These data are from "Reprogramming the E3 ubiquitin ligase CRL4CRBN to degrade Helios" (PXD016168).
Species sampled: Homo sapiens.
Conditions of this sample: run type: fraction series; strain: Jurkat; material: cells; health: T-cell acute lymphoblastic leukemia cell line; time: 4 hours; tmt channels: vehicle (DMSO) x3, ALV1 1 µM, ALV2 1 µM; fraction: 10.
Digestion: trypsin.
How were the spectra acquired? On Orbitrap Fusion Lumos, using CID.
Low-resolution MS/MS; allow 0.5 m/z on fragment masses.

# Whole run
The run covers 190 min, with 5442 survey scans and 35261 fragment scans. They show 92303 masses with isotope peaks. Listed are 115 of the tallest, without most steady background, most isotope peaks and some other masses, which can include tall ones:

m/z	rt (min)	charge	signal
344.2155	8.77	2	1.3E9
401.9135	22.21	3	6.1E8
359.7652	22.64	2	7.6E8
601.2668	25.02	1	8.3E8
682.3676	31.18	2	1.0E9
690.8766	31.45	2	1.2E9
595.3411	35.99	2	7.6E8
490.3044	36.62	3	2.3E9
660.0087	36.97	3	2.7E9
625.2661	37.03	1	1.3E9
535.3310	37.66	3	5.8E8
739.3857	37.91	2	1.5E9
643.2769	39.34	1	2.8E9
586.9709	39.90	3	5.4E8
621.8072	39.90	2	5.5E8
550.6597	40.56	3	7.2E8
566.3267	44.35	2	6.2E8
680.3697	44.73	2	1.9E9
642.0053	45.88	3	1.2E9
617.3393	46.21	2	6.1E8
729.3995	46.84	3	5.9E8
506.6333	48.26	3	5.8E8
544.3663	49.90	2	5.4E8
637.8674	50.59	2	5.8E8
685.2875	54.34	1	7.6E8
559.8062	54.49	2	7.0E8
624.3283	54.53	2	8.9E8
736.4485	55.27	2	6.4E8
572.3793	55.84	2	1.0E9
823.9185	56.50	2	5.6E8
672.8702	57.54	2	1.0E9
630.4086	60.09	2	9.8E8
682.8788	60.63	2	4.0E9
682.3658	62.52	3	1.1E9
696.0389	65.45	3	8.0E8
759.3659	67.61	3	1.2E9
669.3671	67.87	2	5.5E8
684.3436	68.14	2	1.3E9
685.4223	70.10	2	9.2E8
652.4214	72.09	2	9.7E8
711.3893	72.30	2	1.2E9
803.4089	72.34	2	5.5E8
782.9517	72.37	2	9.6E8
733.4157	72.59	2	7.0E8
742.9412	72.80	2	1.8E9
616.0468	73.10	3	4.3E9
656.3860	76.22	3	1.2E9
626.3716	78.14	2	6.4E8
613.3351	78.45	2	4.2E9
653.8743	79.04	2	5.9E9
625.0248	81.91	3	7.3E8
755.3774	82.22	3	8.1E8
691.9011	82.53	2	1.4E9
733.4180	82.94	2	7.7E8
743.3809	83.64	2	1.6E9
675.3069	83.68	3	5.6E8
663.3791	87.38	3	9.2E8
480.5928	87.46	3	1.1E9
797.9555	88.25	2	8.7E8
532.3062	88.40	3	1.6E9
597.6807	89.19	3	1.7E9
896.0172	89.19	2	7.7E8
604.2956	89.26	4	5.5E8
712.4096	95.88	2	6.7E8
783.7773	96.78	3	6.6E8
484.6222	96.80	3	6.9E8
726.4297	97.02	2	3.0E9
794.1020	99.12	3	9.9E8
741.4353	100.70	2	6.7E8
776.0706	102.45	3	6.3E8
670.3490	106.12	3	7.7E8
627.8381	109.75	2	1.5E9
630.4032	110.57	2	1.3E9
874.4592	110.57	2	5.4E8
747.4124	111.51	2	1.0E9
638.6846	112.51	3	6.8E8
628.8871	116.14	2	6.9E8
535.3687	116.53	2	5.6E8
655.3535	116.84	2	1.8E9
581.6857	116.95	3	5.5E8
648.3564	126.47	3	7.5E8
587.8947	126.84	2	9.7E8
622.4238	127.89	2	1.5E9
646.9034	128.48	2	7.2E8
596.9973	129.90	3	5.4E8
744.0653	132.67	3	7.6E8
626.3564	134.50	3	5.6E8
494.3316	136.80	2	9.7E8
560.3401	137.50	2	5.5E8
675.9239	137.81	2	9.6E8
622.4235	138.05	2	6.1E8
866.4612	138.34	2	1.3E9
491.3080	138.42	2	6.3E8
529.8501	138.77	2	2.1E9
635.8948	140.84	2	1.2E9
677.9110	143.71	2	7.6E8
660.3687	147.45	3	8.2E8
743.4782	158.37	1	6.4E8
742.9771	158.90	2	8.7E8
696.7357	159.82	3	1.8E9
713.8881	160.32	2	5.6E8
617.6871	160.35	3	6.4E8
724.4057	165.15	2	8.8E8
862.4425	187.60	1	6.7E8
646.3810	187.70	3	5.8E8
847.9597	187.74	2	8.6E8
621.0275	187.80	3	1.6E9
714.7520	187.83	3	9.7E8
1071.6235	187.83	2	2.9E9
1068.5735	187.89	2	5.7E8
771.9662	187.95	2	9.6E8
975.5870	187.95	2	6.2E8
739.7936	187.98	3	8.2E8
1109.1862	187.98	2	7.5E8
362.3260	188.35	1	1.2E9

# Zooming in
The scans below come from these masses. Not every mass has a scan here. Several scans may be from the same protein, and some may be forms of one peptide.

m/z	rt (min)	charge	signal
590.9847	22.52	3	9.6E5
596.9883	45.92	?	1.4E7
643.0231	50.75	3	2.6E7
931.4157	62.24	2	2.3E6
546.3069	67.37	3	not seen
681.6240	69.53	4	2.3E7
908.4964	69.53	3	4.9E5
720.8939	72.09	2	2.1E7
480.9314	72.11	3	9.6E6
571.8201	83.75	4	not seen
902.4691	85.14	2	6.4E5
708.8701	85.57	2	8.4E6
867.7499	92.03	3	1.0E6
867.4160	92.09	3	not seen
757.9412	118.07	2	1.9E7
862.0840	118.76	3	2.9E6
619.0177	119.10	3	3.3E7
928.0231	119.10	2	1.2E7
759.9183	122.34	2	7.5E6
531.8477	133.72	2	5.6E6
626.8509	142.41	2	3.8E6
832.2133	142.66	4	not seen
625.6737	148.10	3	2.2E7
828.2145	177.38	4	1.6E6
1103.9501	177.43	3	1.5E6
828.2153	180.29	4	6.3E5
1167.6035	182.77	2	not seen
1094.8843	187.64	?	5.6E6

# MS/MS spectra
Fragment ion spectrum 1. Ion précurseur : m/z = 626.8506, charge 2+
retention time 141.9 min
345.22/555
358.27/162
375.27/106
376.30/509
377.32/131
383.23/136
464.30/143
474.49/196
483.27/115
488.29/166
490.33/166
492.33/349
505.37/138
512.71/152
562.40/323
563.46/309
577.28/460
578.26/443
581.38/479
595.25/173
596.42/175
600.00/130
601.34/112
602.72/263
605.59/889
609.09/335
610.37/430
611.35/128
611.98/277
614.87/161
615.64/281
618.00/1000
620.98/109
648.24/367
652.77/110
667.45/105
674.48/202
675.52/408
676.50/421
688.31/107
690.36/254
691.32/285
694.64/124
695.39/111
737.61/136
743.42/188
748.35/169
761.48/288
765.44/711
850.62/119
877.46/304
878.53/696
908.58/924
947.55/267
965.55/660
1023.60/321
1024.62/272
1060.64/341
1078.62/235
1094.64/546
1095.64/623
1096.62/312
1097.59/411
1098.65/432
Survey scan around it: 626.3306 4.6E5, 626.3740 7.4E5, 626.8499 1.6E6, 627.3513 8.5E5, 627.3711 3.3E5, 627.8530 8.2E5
Annotated peaks:
345.22	b1
358.27	y3-17
375.27	y3
464.30	a2
488.29	y4
492.33	b2
577.28	a3
618.00	precursor-18^2
648.24	y5
761.48	y6
765.44	b4
878.53	b5
908.58	y7
947.55	b6-18
965.55	b6
1060.64	b7-18
1078.62	b7
ID: [TMT6plex]-DFLC[Carbamidomethyl]ISLR
Conf.: very high
Other candidates: none close

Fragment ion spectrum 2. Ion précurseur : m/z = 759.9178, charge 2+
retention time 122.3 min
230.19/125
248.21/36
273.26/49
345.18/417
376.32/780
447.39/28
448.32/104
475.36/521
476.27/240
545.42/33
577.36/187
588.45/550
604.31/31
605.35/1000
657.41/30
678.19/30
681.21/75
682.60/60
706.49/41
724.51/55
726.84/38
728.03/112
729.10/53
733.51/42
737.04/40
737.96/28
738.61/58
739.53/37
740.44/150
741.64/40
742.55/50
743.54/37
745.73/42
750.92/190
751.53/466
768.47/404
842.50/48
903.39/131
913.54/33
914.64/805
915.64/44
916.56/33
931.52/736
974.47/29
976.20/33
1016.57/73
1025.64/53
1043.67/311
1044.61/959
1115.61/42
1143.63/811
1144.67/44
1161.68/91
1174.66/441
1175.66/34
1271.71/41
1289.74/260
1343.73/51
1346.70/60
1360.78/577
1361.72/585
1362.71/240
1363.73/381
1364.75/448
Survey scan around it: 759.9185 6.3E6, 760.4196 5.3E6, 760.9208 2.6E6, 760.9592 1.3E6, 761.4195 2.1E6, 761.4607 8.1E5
Annotated peaks:
345.18	b1
376.32	y1
448.32	a2
475.36	y2
476.27	b2
577.36	a3
588.45	y3
605.35	b3
733.51	y4-18
740.44	a4
750.92	precursor-18^2
751.53	y4
768.47	b4
903.39	a5
913.54	b5-18
914.64	y5
915.64	y5 M+1
931.52	b5
1016.57	a6
1025.64	y6-18
1043.67	y6
1044.61	b6
1115.61	a7
1143.63	b7
1144.67	b7 M+1
1174.66	y7
1175.66	y7 M+1
ID: [TMT6plex]-DMEYYLVK[TMT6plex]
Conf.: very high
Other candidates: none close

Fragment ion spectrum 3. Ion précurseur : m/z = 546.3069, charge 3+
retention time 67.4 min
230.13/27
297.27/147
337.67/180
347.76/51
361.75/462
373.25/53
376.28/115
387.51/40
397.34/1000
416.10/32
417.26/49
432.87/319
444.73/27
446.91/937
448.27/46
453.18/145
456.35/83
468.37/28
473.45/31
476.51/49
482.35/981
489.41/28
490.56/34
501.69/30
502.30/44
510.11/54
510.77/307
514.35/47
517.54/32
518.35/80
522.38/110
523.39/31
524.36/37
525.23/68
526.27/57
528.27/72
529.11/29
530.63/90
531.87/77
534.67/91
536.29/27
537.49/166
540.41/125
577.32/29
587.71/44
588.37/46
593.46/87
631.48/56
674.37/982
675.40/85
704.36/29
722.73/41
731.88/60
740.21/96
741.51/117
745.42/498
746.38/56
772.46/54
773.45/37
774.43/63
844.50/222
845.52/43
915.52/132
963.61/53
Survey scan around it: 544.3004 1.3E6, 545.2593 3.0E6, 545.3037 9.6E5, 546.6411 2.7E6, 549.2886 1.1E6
Annotated peaks:
297.27	b3^2
337.67	y5^2
361.75	b4^2
373.25	y6^2
397.34	b5^2
446.91	b6^2
448.27	y3
456.35	b2
482.35	b7^2
540.41	precursor-18^3
577.32	y4
593.46	b3
674.37	y5
745.42	y6
746.38	y6 M+1
844.50	y7
845.52	y7 M+1
915.52	y8
963.61	b7
ID: [TMT6plex]-ILHEAVAPEC[Carbamidomethyl]LR
Conf.: very high
Other candidates: none close

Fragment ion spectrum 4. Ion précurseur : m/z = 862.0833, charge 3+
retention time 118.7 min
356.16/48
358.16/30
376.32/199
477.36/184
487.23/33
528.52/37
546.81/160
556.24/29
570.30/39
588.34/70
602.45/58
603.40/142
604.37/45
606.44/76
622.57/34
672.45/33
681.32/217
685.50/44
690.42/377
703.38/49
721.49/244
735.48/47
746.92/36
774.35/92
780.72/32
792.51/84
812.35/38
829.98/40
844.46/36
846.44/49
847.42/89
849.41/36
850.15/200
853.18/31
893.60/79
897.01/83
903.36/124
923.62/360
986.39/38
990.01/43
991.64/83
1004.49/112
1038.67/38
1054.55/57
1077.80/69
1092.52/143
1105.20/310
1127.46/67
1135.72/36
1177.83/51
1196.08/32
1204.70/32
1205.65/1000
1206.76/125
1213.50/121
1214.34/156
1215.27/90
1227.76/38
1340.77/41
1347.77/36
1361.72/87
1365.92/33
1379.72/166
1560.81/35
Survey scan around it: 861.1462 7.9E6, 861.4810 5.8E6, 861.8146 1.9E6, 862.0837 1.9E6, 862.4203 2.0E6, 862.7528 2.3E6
Annotated peaks:
376.32	y1
477.36	y2
546.81	b7^2
588.34	y3-18
603.40	b8^2
606.44	y3
681.32	y10-18^2
690.42	y10^2
703.38	y4-18
721.49	y4
735.48	b4
746.92	y11^2
792.51	y5
846.44	b12^2
849.41	b5
893.60	y6
897.01	b13^2
923.62	b14-18^2
990.01	b15^2
1038.67	y16-18^2
1054.55	b16^2
1092.52	b7
1105.20	b17^2
1205.65	b8
1206.76	b8 M+1
1361.72	y10-18
1379.72	y10
1560.81	b11
ID: [TMT6plex]-TC[Carbamidomethyl]IMNNEIPEEMTADETK[TMT6plex]
Conf.: very high
Other candidates: none close

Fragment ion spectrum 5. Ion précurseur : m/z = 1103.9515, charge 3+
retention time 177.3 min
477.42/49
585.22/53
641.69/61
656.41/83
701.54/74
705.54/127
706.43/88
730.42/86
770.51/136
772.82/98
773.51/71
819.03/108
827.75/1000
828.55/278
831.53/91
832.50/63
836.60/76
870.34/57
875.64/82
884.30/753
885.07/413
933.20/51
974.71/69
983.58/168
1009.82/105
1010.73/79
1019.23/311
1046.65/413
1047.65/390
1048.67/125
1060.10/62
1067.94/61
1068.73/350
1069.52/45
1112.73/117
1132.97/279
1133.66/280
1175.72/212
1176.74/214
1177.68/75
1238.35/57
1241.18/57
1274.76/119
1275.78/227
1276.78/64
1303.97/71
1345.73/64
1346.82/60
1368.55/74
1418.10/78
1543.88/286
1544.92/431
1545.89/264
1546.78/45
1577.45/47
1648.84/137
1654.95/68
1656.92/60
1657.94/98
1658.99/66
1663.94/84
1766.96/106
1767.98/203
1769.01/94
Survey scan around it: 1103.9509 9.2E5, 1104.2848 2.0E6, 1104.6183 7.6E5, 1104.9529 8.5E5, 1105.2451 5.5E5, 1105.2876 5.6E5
Annotated peaks:
477.42	y2
701.54	b2
705.54	y4 or b8^2
772.82	y12^2
827.75	b10^2
836.60	y5
884.30	b11^2
1009.82	b14-18^2
1046.65	y7
1132.97	b16^2
1175.72	y8
1274.76	y9
1345.73	y10
1346.82	y10 M+1
1543.88	y12
1656.92	y13
1766.96	b11
ID: [TMT6plex]-NK[TMT6plex]PQQNLQEDLPTAVEPLMEVTK[TMT6plex]
Conf.: very high
Other candidates: none close

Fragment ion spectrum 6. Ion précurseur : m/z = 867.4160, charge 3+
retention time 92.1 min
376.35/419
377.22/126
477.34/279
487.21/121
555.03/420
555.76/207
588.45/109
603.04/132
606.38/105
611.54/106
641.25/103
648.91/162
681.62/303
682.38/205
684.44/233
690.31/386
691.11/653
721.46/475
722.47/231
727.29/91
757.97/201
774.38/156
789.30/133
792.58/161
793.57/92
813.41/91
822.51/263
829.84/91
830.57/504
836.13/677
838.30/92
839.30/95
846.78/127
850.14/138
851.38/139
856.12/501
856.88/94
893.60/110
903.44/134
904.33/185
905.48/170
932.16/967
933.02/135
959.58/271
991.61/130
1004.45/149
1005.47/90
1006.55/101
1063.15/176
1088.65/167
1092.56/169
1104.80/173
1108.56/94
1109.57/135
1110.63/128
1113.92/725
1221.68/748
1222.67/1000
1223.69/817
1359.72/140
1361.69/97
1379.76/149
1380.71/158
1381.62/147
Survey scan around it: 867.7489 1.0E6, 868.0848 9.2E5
Compared with scan 4, the neutral mass is about 16.00 Da heavier. The peaks in common include scan 4's y1, y2, y3, y4, y5, y6, y10 and y10^2. Shifted by that mass, divided by the ion's charge: that scan's b7 to 1108.56, b7^2 to 555.03, b8 to 1221.68.
Annotated peaks:
376.35	y1
377.22	y1 M+1
477.34	y2
555.03	b7^2
588.45	y3-18
606.38	y3
690.31	y10^2
721.46	y4
722.47	y4 M+1
774.38	y5-18
789.30	b11^2
792.58	y5
793.57	y5 M+1
893.60	y6
1006.55	y7-18
1108.56	b7
1221.68	b8
1379.76	y10
1380.71	y10 M+1
ID: [TMT6plex]-TC[Carbamidomethyl]IM[Oxidation]NNEIPEEMTADETK[TMT6plex]
Conf.: high
Other candidates: none close

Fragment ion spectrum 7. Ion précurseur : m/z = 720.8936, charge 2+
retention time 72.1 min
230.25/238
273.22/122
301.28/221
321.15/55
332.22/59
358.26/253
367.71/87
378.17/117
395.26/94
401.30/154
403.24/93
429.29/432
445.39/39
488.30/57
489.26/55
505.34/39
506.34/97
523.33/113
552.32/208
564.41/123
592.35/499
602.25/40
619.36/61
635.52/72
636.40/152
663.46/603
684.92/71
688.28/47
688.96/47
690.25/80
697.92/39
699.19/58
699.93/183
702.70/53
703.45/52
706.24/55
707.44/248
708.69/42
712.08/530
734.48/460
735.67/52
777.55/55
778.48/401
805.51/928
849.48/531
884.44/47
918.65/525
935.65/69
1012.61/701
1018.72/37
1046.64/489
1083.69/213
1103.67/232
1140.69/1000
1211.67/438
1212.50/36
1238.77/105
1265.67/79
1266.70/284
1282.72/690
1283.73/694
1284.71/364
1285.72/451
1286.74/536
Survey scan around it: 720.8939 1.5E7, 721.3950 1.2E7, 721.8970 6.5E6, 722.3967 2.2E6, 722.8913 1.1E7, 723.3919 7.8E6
Annotated peaks:
273.22	a1
301.28	b1
321.15	y2-17
358.26	b2
378.17	y3-17
395.26	y3
401.30	a3
429.29	b3
505.34	y4-18
506.34	y4-17
523.33	y4
564.41	a4
592.35	b4
619.36	y5-17
635.52	a5
636.40	y5
663.46	b5
707.44	y6
712.08	precursor-18^2
734.48	b6
735.67	b6 M+1
777.55	a7
778.48	y7
805.51	b7
849.48	y8
918.65	b8
1012.61	y9
1018.72	a9
1046.64	b9
1083.69	y10
1103.67	b10
1140.69	y11
1238.77	a11
1266.70	b11
ID: [TMT6plex]-AGAYAAALQGYR
Conf.: very high
Other candidates: none close

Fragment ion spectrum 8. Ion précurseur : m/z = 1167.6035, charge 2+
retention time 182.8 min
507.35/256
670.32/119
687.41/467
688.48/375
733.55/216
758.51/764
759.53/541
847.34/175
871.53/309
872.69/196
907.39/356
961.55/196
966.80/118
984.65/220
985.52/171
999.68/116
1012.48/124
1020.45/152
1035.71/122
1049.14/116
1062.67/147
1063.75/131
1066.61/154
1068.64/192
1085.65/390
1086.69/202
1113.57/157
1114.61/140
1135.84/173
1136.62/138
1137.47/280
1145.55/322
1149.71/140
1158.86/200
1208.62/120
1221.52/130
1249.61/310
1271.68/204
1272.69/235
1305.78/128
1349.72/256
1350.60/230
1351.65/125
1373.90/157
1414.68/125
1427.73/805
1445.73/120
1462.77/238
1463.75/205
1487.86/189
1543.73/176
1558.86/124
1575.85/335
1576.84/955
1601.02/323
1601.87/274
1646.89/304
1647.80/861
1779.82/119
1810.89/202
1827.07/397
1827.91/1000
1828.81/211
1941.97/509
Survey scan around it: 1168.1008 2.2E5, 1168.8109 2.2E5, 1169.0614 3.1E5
Annotated peaks:
507.35	b2
670.32	y6-17
687.41	y6
733.55	b4
758.51	y7
847.34	b5
871.53	y8
872.69	y8 M+1
961.55	b6
984.65	y9
985.52	y9 M+1
1062.67	b7
1068.64	y10-17
1085.65	y10
1086.69	y10 M+1
1271.68	y11
1349.72	b9
1350.60	b9 M+1
1445.73	b10-17
1462.77	b10
1463.75	b10 M+1
1558.86	b11-17
1575.85	b11
1601.02	y14
1601.87	y14 M+1
1646.89	b12
1827.07	y16
ID: [TMT6plex]-YNPENNTWTLIAPMNVAR isolated at M+1
Conf.: moderate
Other candidates: [TMT6plex]-YNPENN[Deamidated]TWTLIAPMNVAR, very low

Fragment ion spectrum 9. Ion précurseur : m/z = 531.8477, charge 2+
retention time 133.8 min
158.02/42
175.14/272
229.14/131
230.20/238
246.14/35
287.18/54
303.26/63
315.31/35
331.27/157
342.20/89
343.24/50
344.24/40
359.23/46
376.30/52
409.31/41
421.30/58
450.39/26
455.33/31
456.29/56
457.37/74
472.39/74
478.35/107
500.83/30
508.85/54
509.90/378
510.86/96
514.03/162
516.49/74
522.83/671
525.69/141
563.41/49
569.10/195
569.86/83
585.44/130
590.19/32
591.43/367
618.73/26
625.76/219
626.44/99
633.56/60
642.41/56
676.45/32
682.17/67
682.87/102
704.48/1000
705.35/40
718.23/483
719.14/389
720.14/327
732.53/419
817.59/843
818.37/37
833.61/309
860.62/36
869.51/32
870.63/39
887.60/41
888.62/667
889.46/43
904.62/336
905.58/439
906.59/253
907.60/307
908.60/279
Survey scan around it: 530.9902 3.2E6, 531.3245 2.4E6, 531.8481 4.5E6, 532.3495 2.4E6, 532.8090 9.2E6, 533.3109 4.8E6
Annotated peaks:
175.14	y1
229.14	y2-17
246.14	y2
303.26	a1
331.27	b1
342.20	y3-17
359.23	y3
450.39	a2
455.33	y4-17
472.39	y4
478.35	b2
522.83	precursor-18^2
563.41	a3
585.44	y5
591.43	b3
704.48	b4
705.35	b4 M+1
732.53	y6
817.59	b5
860.62	a6
870.63	b6-18
888.62	b6
889.46	b6 M+1
ID: [TMT6plex]-TFLLLAR
Conf.: very high
Other candidates: none close

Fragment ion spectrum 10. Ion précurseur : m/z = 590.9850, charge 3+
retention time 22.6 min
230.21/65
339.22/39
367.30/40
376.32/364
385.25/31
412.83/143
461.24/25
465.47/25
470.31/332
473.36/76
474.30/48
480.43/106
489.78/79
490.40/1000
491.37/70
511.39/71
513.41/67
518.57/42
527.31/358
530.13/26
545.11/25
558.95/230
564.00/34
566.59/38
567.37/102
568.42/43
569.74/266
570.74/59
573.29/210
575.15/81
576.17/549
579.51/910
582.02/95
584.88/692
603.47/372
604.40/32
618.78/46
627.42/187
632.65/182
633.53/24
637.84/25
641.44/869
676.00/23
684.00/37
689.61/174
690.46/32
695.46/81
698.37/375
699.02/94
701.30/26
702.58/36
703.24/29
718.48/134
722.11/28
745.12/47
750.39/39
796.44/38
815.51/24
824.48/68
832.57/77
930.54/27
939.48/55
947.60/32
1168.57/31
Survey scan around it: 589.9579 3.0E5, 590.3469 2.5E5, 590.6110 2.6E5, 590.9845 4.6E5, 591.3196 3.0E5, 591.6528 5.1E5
Annotated peaks:
367.30	b1
376.32	y1
412.83	b5^2
470.31	b6^2
473.36	y2-17
480.43	b2
490.40	y2
491.37	y2 M+1
527.31	b7^2
567.37	b3
568.42	b3 M+1
584.88	b8^2
603.47	y3
604.40	y3 M+1
632.65	b9-18^2
641.44	b9^2
689.61	b10-18^2
695.46	b4
698.37	b10^2
718.48	y4
815.51	y5-17
824.48	b5
832.57	y5
930.54	y6-17
939.48	b6
947.60	y6
1168.57	b8
ID: [TMT6plex]-HLSQEDNDLNK[TMT6plex]
Conf.: very high
Other candidates: none close

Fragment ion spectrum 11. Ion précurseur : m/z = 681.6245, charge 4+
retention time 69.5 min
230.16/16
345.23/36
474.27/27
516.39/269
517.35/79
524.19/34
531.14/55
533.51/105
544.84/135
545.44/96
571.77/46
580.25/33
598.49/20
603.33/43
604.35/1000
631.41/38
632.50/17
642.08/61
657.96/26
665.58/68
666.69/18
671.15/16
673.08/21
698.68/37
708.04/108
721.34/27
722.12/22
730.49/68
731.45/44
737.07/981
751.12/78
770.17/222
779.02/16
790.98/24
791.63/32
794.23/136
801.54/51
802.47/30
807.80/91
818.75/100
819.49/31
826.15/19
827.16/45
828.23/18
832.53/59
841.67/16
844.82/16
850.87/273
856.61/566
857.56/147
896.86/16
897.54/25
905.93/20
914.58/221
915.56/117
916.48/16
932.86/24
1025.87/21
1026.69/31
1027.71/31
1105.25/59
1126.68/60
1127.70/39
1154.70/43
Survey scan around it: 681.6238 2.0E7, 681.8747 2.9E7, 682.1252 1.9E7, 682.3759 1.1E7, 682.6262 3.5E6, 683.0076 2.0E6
Annotated peaks:
345.23	b1
474.27	b2
516.39	y4
517.35	y4 M+1
533.51	b9^3
544.84	b5^2
603.33	b3
604.35	b11^3
631.41	y5
632.50	y5 M+1
708.04	y16^3
730.49	y6
737.07	b15^3
770.17	y13^2
794.23	y18^3
801.54	y7
802.47	y7 M+1
807.80	b17^3
818.75	y14^2
850.87	b18^3
914.58	y8
915.56	y8 M+1
1126.68	y10
1127.70	y10 M+1
ID: [TMT6plex]-DEEQK[TMT6plex]PQQRPDLAVDVLER
Conf.: very high
Other candidates: none close

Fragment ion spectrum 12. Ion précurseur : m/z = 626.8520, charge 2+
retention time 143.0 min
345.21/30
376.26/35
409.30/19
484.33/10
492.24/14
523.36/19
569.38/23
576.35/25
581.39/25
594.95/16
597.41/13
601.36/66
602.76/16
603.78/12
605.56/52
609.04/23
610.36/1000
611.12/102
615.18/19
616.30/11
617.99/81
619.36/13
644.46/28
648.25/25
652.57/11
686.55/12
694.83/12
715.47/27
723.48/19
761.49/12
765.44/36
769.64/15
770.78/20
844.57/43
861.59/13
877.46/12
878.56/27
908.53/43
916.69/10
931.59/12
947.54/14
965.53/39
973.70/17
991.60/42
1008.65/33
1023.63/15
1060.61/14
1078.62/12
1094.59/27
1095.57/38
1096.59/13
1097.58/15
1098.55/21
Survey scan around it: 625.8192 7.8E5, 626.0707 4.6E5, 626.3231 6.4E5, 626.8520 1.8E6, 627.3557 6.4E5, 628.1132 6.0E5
The same precursor as scan 1. Recurring here: that scan's b1, b4, b5, b6, y5 and y7.
Annotated peaks:
345.21	b1
617.99	precursor-18^2
648.25	y5
765.44	b4
878.56	b5
908.53	y7
965.53	b6
ID: [TMT6plex]-DFLC[Carbamidomethyl]ISLR
Conf.: high
Other candidates: none close

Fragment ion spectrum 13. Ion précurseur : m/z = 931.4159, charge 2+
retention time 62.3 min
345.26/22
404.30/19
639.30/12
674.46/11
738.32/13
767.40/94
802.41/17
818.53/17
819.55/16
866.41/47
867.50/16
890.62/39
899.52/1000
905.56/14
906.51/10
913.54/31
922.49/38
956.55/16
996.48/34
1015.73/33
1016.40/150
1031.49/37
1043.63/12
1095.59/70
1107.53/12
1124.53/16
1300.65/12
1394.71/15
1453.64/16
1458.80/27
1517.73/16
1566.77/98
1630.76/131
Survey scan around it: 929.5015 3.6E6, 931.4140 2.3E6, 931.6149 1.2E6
Annotated peaks: nothing assigned
ID: no reliable match

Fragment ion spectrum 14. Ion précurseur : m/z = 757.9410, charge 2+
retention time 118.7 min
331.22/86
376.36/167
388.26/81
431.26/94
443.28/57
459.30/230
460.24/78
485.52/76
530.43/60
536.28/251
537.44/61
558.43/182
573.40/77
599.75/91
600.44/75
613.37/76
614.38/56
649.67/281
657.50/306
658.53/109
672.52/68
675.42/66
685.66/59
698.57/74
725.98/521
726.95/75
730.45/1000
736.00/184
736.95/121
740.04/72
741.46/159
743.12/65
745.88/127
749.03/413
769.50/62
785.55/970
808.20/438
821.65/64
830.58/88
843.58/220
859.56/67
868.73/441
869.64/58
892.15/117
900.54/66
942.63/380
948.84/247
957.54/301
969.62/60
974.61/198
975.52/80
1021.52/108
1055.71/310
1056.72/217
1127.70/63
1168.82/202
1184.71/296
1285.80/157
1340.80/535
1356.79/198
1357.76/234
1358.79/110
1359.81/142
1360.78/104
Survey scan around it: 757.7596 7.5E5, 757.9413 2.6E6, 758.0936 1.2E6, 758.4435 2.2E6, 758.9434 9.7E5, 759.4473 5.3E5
Annotated peaks:
331.22	b1
388.26	b2
431.26	a3
443.28	y4-17
459.30	b3
530.43	a4
558.43	b4
573.40	y5
672.52	y6
730.45	b6
749.03	precursor-18^2
785.55	y7
843.58	b7
900.54	y8
942.63	b8
957.54	y9
1055.71	b9
1056.72	y10
1127.70	y11
1168.82	b10
1184.71	y12
1340.80	b12
ID: [TMT6plex]-TGAVGDLVIIGDR
Conf.: very high
Other candidates: none close

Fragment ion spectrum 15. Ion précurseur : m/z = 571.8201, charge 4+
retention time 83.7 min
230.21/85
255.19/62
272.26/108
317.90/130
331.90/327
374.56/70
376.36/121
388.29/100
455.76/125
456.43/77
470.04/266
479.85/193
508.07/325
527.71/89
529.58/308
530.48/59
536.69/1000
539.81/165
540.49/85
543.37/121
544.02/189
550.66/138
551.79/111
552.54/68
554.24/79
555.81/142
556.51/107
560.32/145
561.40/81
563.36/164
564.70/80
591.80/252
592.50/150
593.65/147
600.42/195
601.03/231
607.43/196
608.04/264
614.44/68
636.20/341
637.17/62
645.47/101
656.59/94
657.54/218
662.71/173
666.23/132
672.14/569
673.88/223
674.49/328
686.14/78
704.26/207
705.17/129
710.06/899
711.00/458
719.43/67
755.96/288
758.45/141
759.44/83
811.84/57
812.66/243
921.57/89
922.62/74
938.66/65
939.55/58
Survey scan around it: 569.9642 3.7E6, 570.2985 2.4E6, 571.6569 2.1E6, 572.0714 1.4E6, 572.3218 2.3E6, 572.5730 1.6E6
Annotated peaks:
255.19	y2-17
272.26	y2
331.90	b3^2
388.29	b4^2
470.04	b5^2
508.07	y7^2
536.69	y8^2
543.37	b6^2
600.42	y9^2
607.43	b7^2
636.20	b8^2
672.14	b13^3
673.88	y10^2
758.45	b4-17
759.44	b4-17 M+1
811.84	y12^2
921.57	b5-17
938.66	b5
ID: [TMT6plex]-RFELYFQGPSSNK[TMT6plex]PR
Conf.: very high
Other candidates: none close

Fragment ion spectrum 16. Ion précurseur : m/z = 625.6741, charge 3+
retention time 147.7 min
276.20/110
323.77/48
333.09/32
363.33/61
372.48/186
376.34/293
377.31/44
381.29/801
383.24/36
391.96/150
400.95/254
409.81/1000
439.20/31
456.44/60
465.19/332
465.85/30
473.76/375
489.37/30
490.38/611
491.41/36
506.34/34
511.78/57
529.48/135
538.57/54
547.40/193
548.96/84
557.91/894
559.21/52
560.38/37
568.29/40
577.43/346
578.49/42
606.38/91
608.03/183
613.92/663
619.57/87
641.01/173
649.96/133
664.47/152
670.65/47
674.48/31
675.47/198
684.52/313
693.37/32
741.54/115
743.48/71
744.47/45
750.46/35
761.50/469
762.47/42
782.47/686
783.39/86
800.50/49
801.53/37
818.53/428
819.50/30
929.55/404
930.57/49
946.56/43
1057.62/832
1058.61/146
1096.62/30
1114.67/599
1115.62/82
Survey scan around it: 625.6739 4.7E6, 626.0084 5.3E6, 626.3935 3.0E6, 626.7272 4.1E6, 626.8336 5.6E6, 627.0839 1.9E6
Annotated peaks:
376.34	y1
377.31	b1
381.29	y5^2
391.96	b4^2
400.95	y6-18^2
409.81	y6^2
473.76	y7^2
490.38	y2
491.41	y2 M+1
506.34	b2
529.48	b6^2
547.40	y8^2
548.96	b7-18^2
557.91	b7^2
577.43	y3
578.49	y3 M+1
606.38	b8^2
619.57	b3
641.01	b9-18^2
649.96	b9^2
664.47	y4
684.52	b10-18^2
693.37	b10^2
743.48	y5-18
761.50	y5
762.47	y5 M+1
782.47	b4
783.39	b4 M+1
800.50	y6-18
818.53	y6
819.50	y6 M+1
929.55	b5
930.57	b5 M+1
946.56	y7
1057.62	b6
1058.61	b6 M+1
1096.62	b7-18
1114.67	b7
1115.62	b7 M+1
ID: [TMT6plex]-FELYFQGPSSNK[TMT6plex]
Conf.: very high
Other candidates: none close

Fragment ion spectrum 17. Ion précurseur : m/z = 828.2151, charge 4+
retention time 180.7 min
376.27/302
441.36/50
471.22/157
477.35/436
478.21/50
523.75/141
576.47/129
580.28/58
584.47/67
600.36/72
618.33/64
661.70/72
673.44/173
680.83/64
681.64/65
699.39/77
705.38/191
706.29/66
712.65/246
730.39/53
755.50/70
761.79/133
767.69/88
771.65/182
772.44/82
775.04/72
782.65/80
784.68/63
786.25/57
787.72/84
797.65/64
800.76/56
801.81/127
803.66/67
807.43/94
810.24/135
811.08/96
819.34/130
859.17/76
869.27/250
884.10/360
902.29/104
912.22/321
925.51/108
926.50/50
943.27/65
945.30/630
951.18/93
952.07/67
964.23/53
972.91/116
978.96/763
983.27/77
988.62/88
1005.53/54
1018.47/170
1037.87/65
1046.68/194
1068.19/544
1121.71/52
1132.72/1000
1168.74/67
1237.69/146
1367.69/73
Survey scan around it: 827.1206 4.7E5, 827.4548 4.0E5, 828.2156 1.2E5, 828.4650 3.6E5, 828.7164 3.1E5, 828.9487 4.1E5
Same neutral mass as scan 5, in a different charge state, but 3 min later. The peaks in common include that scan's b11^2, b16^2, y2 and y7.
Annotated peaks:
376.27	y1
477.35	y2
478.21	y2 M+1
523.75	y7^2
576.47	y3
673.44	y10^2 or a2
705.38	y4
706.29	y4 M+1
884.10	b11^2
951.18	y15^2
983.27	b13^2
1018.47	b14^2
1046.68	y7
1068.19	b15^2
1132.72	b16^2
1168.74	b6
1237.69	b18^2
1367.69	b20^2
ID: [TMT6plex]-NK[TMT6plex]PQQNLQEDLPTAVEPLMEVTK[TMT6plex]
Conf.: very high
Other candidates: none close

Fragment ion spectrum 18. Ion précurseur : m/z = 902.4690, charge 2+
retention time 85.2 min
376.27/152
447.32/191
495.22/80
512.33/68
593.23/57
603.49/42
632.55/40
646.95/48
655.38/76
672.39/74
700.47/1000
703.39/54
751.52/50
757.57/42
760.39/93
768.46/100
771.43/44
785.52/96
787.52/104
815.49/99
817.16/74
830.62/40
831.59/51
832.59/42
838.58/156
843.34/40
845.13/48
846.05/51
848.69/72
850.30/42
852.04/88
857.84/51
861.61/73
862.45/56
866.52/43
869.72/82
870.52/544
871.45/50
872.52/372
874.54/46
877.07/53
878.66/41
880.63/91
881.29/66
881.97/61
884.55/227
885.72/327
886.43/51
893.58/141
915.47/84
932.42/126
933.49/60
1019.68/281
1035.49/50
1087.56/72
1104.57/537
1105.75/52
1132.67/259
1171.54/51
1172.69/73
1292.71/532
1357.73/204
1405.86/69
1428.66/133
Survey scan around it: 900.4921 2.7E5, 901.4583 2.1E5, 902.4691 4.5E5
Annotated peaks:
376.27	y1
447.32	y2
495.22	b5-17
512.33	b5
603.49	y4
646.95	y10^2
655.38	b6-17
672.39	b6
700.47	y5
703.39	y11^2
760.39	y12^2
768.46	b7-17
785.52	b7
815.49	y6
872.52	y7
893.58	precursor-18^2
915.47	b8-17
932.42	b8
933.49	b8 M+1
1019.68	y8
1087.56	b10-17
1104.57	b10
1105.75	b10 M+1
1132.67	y9
1292.71	y10
1357.73	b13
1405.86	y11
1428.66	b14
ID: GNINIC[Carbamidomethyl]LM[Oxidation]GDPGVAK[TMT6plex]
Conf.: very high
Other candidates: none close

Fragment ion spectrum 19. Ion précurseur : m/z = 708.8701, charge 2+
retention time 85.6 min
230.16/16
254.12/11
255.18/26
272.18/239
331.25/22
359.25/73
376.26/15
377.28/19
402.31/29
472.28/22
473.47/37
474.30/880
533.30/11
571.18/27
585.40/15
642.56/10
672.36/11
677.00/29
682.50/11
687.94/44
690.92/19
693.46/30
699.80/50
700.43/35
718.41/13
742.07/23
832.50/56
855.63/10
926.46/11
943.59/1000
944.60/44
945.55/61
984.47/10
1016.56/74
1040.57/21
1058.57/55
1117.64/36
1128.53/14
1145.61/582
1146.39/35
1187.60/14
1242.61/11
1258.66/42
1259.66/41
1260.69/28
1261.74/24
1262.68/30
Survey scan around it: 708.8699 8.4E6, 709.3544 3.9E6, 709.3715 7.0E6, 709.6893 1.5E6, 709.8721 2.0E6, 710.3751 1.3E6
Annotated peaks:
255.18	y2-17
272.18	y2
331.25	a1
359.25	b1
472.28	y4
474.30	b2
718.41	b4
832.50	b5
943.59	y8
944.60	y8 M+1
945.55	b6
1016.56	b7
1040.57	y9-18
1058.57	y9
1117.64	a8
1128.53	b8-17
1145.61	b8
1242.61	b9
ID: [TMT6plex]-EDPFNIAEPR
Conf.: very high
Other candidates: none close

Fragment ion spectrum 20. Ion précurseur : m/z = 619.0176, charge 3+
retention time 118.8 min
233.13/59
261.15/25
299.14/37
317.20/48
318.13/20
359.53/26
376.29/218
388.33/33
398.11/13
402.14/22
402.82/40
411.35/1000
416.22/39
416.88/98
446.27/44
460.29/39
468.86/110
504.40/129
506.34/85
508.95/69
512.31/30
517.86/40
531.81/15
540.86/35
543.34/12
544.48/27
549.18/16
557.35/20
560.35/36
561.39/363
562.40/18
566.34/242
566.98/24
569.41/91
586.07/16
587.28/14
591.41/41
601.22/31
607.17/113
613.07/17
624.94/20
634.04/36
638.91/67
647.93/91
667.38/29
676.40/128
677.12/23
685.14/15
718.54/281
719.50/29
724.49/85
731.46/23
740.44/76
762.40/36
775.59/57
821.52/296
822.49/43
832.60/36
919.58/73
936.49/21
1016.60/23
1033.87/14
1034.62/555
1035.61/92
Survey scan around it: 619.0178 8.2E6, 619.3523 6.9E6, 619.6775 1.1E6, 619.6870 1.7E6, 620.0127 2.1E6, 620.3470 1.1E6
Annotated peaks:
376.29	y1
411.35	y5^2
416.88	b6^2
468.86	y6^2
504.40	y2
506.34	b2
512.31	y7^2
517.86	b8^2
540.86	y8^2
557.35	b9-18^2
561.39	y3
562.40	y3 M+1
566.34	b9^2
569.41	y9^2
591.41	a3
638.91	b10-18^2
647.93	b10^2
676.40	b11^2
718.54	b4
719.50	b4 M+1
724.49	y4
731.46	b12-18^2
740.44	b12^2
775.59	b5
821.52	y5
822.49	y5 M+1
832.60	b6
919.58	b7
936.49	y6
1016.60	b8-18
1034.62	b8
1035.61	b8 M+1
ID: [TMT6plex]-LYIVGGSDPYGQK[TMT6plex]
Conf.: very high
Other candidates: none close

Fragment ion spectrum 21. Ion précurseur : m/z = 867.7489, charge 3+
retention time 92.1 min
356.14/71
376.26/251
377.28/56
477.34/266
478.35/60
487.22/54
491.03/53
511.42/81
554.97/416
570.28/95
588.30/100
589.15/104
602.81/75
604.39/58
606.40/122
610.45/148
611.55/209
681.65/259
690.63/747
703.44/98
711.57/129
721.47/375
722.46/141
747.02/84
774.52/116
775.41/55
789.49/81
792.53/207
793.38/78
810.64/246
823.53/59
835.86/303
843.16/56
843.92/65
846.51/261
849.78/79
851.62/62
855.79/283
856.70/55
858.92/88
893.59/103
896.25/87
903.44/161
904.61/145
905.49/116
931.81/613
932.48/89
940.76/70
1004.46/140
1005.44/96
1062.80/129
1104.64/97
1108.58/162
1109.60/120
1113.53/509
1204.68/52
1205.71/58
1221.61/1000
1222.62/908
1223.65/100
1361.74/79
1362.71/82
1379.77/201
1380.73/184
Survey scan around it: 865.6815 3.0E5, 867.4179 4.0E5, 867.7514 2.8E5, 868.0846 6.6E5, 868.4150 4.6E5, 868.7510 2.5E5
Annotated peaks:
376.26	y1
377.28	y1 M+1
477.34	y2
478.35	y2 M+1
554.97	b7^2
604.39	b3
606.40	y3
611.55	b8^2
690.63	y10^2
703.44	y4-18
721.47	y4
722.46	y4 M+1
747.02	y11^2
774.52	y5-18
775.41	y5-18 M+1
792.53	y5
793.38	y5 M+1
893.59	y6
931.81	b14-18^2
940.76	b14^2
1062.80	b16^2
1108.58	b7
1109.60	b7 M+1
1204.68	b8-17
1221.61	b8
1222.62	b8 M+1
1361.74	y10-18
1362.71	y10-17
1379.77	y10
1380.73	y10 M+1
ID: [TMT6plex]-TC[Carbamidomethyl]IM[Oxidation]NNEIPEEMTADETK[TMT6plex] isolated at M+1
Conf.: moderate
Other candidates: [TMT6plex]-TC[Carbamidomethyl]IM[Oxidation]N[Deamidated]NEIPEEMTADETK[TMT6plex], very low; [TMT6plex]-TC[Carbamidomethyl]IM[Oxidation]NN[Deamidated]EIPEEMTADETK[TMT6plex], very low

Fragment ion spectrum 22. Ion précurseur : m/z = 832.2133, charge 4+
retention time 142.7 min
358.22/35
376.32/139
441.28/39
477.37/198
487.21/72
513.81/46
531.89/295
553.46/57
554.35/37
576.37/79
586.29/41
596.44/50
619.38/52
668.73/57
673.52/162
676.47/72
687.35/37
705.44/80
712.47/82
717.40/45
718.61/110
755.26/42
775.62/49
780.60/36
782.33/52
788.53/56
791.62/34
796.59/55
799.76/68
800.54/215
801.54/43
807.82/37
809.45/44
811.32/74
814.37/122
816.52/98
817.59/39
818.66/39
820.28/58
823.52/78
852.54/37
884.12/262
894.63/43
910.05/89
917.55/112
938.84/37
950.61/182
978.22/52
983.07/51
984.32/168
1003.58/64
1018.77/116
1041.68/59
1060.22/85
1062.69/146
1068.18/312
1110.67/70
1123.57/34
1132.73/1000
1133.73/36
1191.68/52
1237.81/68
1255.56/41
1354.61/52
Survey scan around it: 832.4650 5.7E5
Against scan 5, the neutral mass is about 15.99 Da heavier. The peaks in common include scan 5's b11^2, b16^2 and y2. Shifted by that mass: that scan's y5 to 852.54, y7 to 1062.69, y8 to 1191.68.
Annotated peaks:
376.32	y1
477.37	y2
531.89	y7^2
576.37	y3
596.44	y8^2
673.52	a2
705.44	y4
852.54	y5
884.12	b11^2
894.63	y14^2
983.07	b13^2
1018.77	b14^2
1062.69	y7
1068.18	b15^2
1132.73	b16^2
1191.68	y8
1237.81	b18^2
ID: [TMT6plex]-NK[TMT6plex]PQQNLQEDLPTAVEPLM[Oxidation]EVTK[TMT6plex]
Conf.: very high
Other candidates: none close

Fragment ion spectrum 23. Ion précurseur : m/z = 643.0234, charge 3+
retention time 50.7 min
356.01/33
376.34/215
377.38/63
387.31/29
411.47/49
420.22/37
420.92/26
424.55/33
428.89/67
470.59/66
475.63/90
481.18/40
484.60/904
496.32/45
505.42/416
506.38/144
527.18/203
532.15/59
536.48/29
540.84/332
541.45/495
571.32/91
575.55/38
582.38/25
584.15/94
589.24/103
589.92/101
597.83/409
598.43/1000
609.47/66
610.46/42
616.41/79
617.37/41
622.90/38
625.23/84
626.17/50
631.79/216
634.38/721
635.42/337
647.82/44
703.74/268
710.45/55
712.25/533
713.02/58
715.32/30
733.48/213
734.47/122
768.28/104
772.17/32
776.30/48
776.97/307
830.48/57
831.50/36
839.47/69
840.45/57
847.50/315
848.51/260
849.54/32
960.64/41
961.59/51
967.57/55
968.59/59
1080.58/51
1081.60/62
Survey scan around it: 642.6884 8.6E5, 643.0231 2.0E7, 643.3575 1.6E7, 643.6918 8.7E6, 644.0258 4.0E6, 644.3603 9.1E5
Annotated peaks:
376.34	y1
377.38	y1 M+1
420.22	b5^2
484.60	b6^2
496.32	b2
505.42	y2
506.38	y2 M+1
540.84	b7^2
597.83	b8^2
616.41	y3-18
634.38	y3
635.42	y3 M+1
710.45	b4
712.25	b10^2
733.48	y4
734.47	y4 M+1
830.48	y5-17
831.50	y5-17 M+1
839.47	b5
847.50	y5
960.64	y6
967.57	b6
1080.58	b7
ID: [TMT6plex]-EHLTEQINVEEK[TMT6plex]
Conf.: very high
Other candidates: none close

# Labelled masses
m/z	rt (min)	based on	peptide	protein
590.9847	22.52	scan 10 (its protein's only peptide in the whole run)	[TMT6plex]-HLSQEDNDLNK[TMT6plex]	CCDC82 (rests on one peptide)
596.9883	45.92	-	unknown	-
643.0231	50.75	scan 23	[TMT6plex]-EHLTEQINVEEK[TMT6plex]	PHF3
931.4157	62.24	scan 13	unknown	-
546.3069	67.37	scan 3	[TMT6plex]-ILHEAVAPEC[Carbamidomethyl]LR	AARS2
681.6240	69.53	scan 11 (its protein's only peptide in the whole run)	[TMT6plex]-DEEQK[TMT6plex]PQQRPDLAVDVLER	LAIR1 (rests on one peptide)
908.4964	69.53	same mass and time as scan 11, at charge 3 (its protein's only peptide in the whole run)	[TMT6plex]-DEEQK[TMT6plex]PQQRPDLAVDVLER	LAIR1 (rests on one peptide)
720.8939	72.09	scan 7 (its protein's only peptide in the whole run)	[TMT6plex]-AGAYAAALQGYR	SNX15 (rests on one peptide)
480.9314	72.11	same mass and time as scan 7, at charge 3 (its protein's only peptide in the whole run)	[TMT6plex]-AGAYAAALQGYR	SNX15 (rests on one peptide)
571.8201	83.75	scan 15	[TMT6plex]-RFELYFQGPSSNK[TMT6plex]PR	MCM7
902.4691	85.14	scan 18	GNINIC[Carbamidomethyl]LM[Oxidation]GDPGVAK[TMT6plex]	MCM7
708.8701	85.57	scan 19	[TMT6plex]-EDPFNIAEPR	ZNF281
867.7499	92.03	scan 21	[TMT6plex]-TC[Carbamidomethyl]IM[Oxidation]NNEIPEEMTADETK[TMT6plex] isolated at M+1 (uncertain)	FBXO38 (or a close relative)
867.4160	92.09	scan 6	[TMT6plex]-TC[Carbamidomethyl]IM[Oxidation]NNEIPEEMTADETK[TMT6plex]	FBXO38 (or a close relative)
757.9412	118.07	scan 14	[TMT6plex]-TGAVGDLVIIGDR	AARS2
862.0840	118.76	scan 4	[TMT6plex]-TC[Carbamidomethyl]IMNNEIPEEMTADETK[TMT6plex]	FBXO38 (or a close relative)
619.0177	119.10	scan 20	[TMT6plex]-LYIVGGSDPYGQK[TMT6plex]	IVNS1ABP
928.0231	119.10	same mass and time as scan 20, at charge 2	[TMT6plex]-LYIVGGSDPYGQK[TMT6plex]	IVNS1ABP
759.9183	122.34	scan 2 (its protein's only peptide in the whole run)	[TMT6plex]-DMEYYLVK[TMT6plex]	SUV39H2 (rests on one peptide)
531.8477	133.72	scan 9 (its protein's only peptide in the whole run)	[TMT6plex]-TFLLLAR	BRF1 (rests on one peptide)
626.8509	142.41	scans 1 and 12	[TMT6plex]-DFLC[Carbamidomethyl]ISLR	FBXO38 (or a close relative)
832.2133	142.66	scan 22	[TMT6plex]-NK[TMT6plex]PQQNLQEDLPTAVEPLM[Oxidation]EVTK[TMT6plex]	PHF3
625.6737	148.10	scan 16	[TMT6plex]-FELYFQGPSSNK[TMT6plex]	MCM7
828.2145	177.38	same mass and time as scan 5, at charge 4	[TMT6plex]-NK[TMT6plex]PQQNLQEDLPTAVEPLMEVTK[TMT6plex]	PHF3
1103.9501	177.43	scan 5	[TMT6plex]-NK[TMT6plex]PQQNLQEDLPTAVEPLMEVTK[TMT6plex]	PHF3
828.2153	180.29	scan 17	[TMT6plex]-NK[TMT6plex]PQQNLQEDLPTAVEPLMEVTK[TMT6plex]	PHF3
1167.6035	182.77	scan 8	[TMT6plex]-YNPENNTWTLIAPMNVAR isolated at M+1 (uncertain)	IVNS1ABP
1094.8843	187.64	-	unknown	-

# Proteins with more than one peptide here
- Scans 1, 4, 6, 12 and 21: 2 peptides of Isoform 2 of F-box only protein 38 (FBXO38, Q6PIJ6-2). These scans cover residues 10-27 and 228-235 of its 1113 residues. Each could also come from a close relative.
- Scans 3 and 14: 2 peptides of Alanine--tRNA ligase, mitochondrial (AARS2, Q5JTZ9). These scans cover residues 600-611 and 757-769 of its 985 residues.
- Scans 5, 17, 22 and 23: 2 peptides of PHD finger protein 3 (PHF3, Q92576). These scans cover residues 1411-1433 and 1689-1700 of its 2039 residues.
- Scans 8 and 20: 2 peptides of Influenza virus NS1A-binding protein (IVNS1ABP, Q9Y6Y0). These scans cover residues 465-477 and 532-549 of its 642 residues.
- Scans 15, 16 and 18: 3 peptides of DNA replication licensing factor MCM7 (MCM7, P33993). These scans cover residues 133-147 and 373-387 of its 719 residues.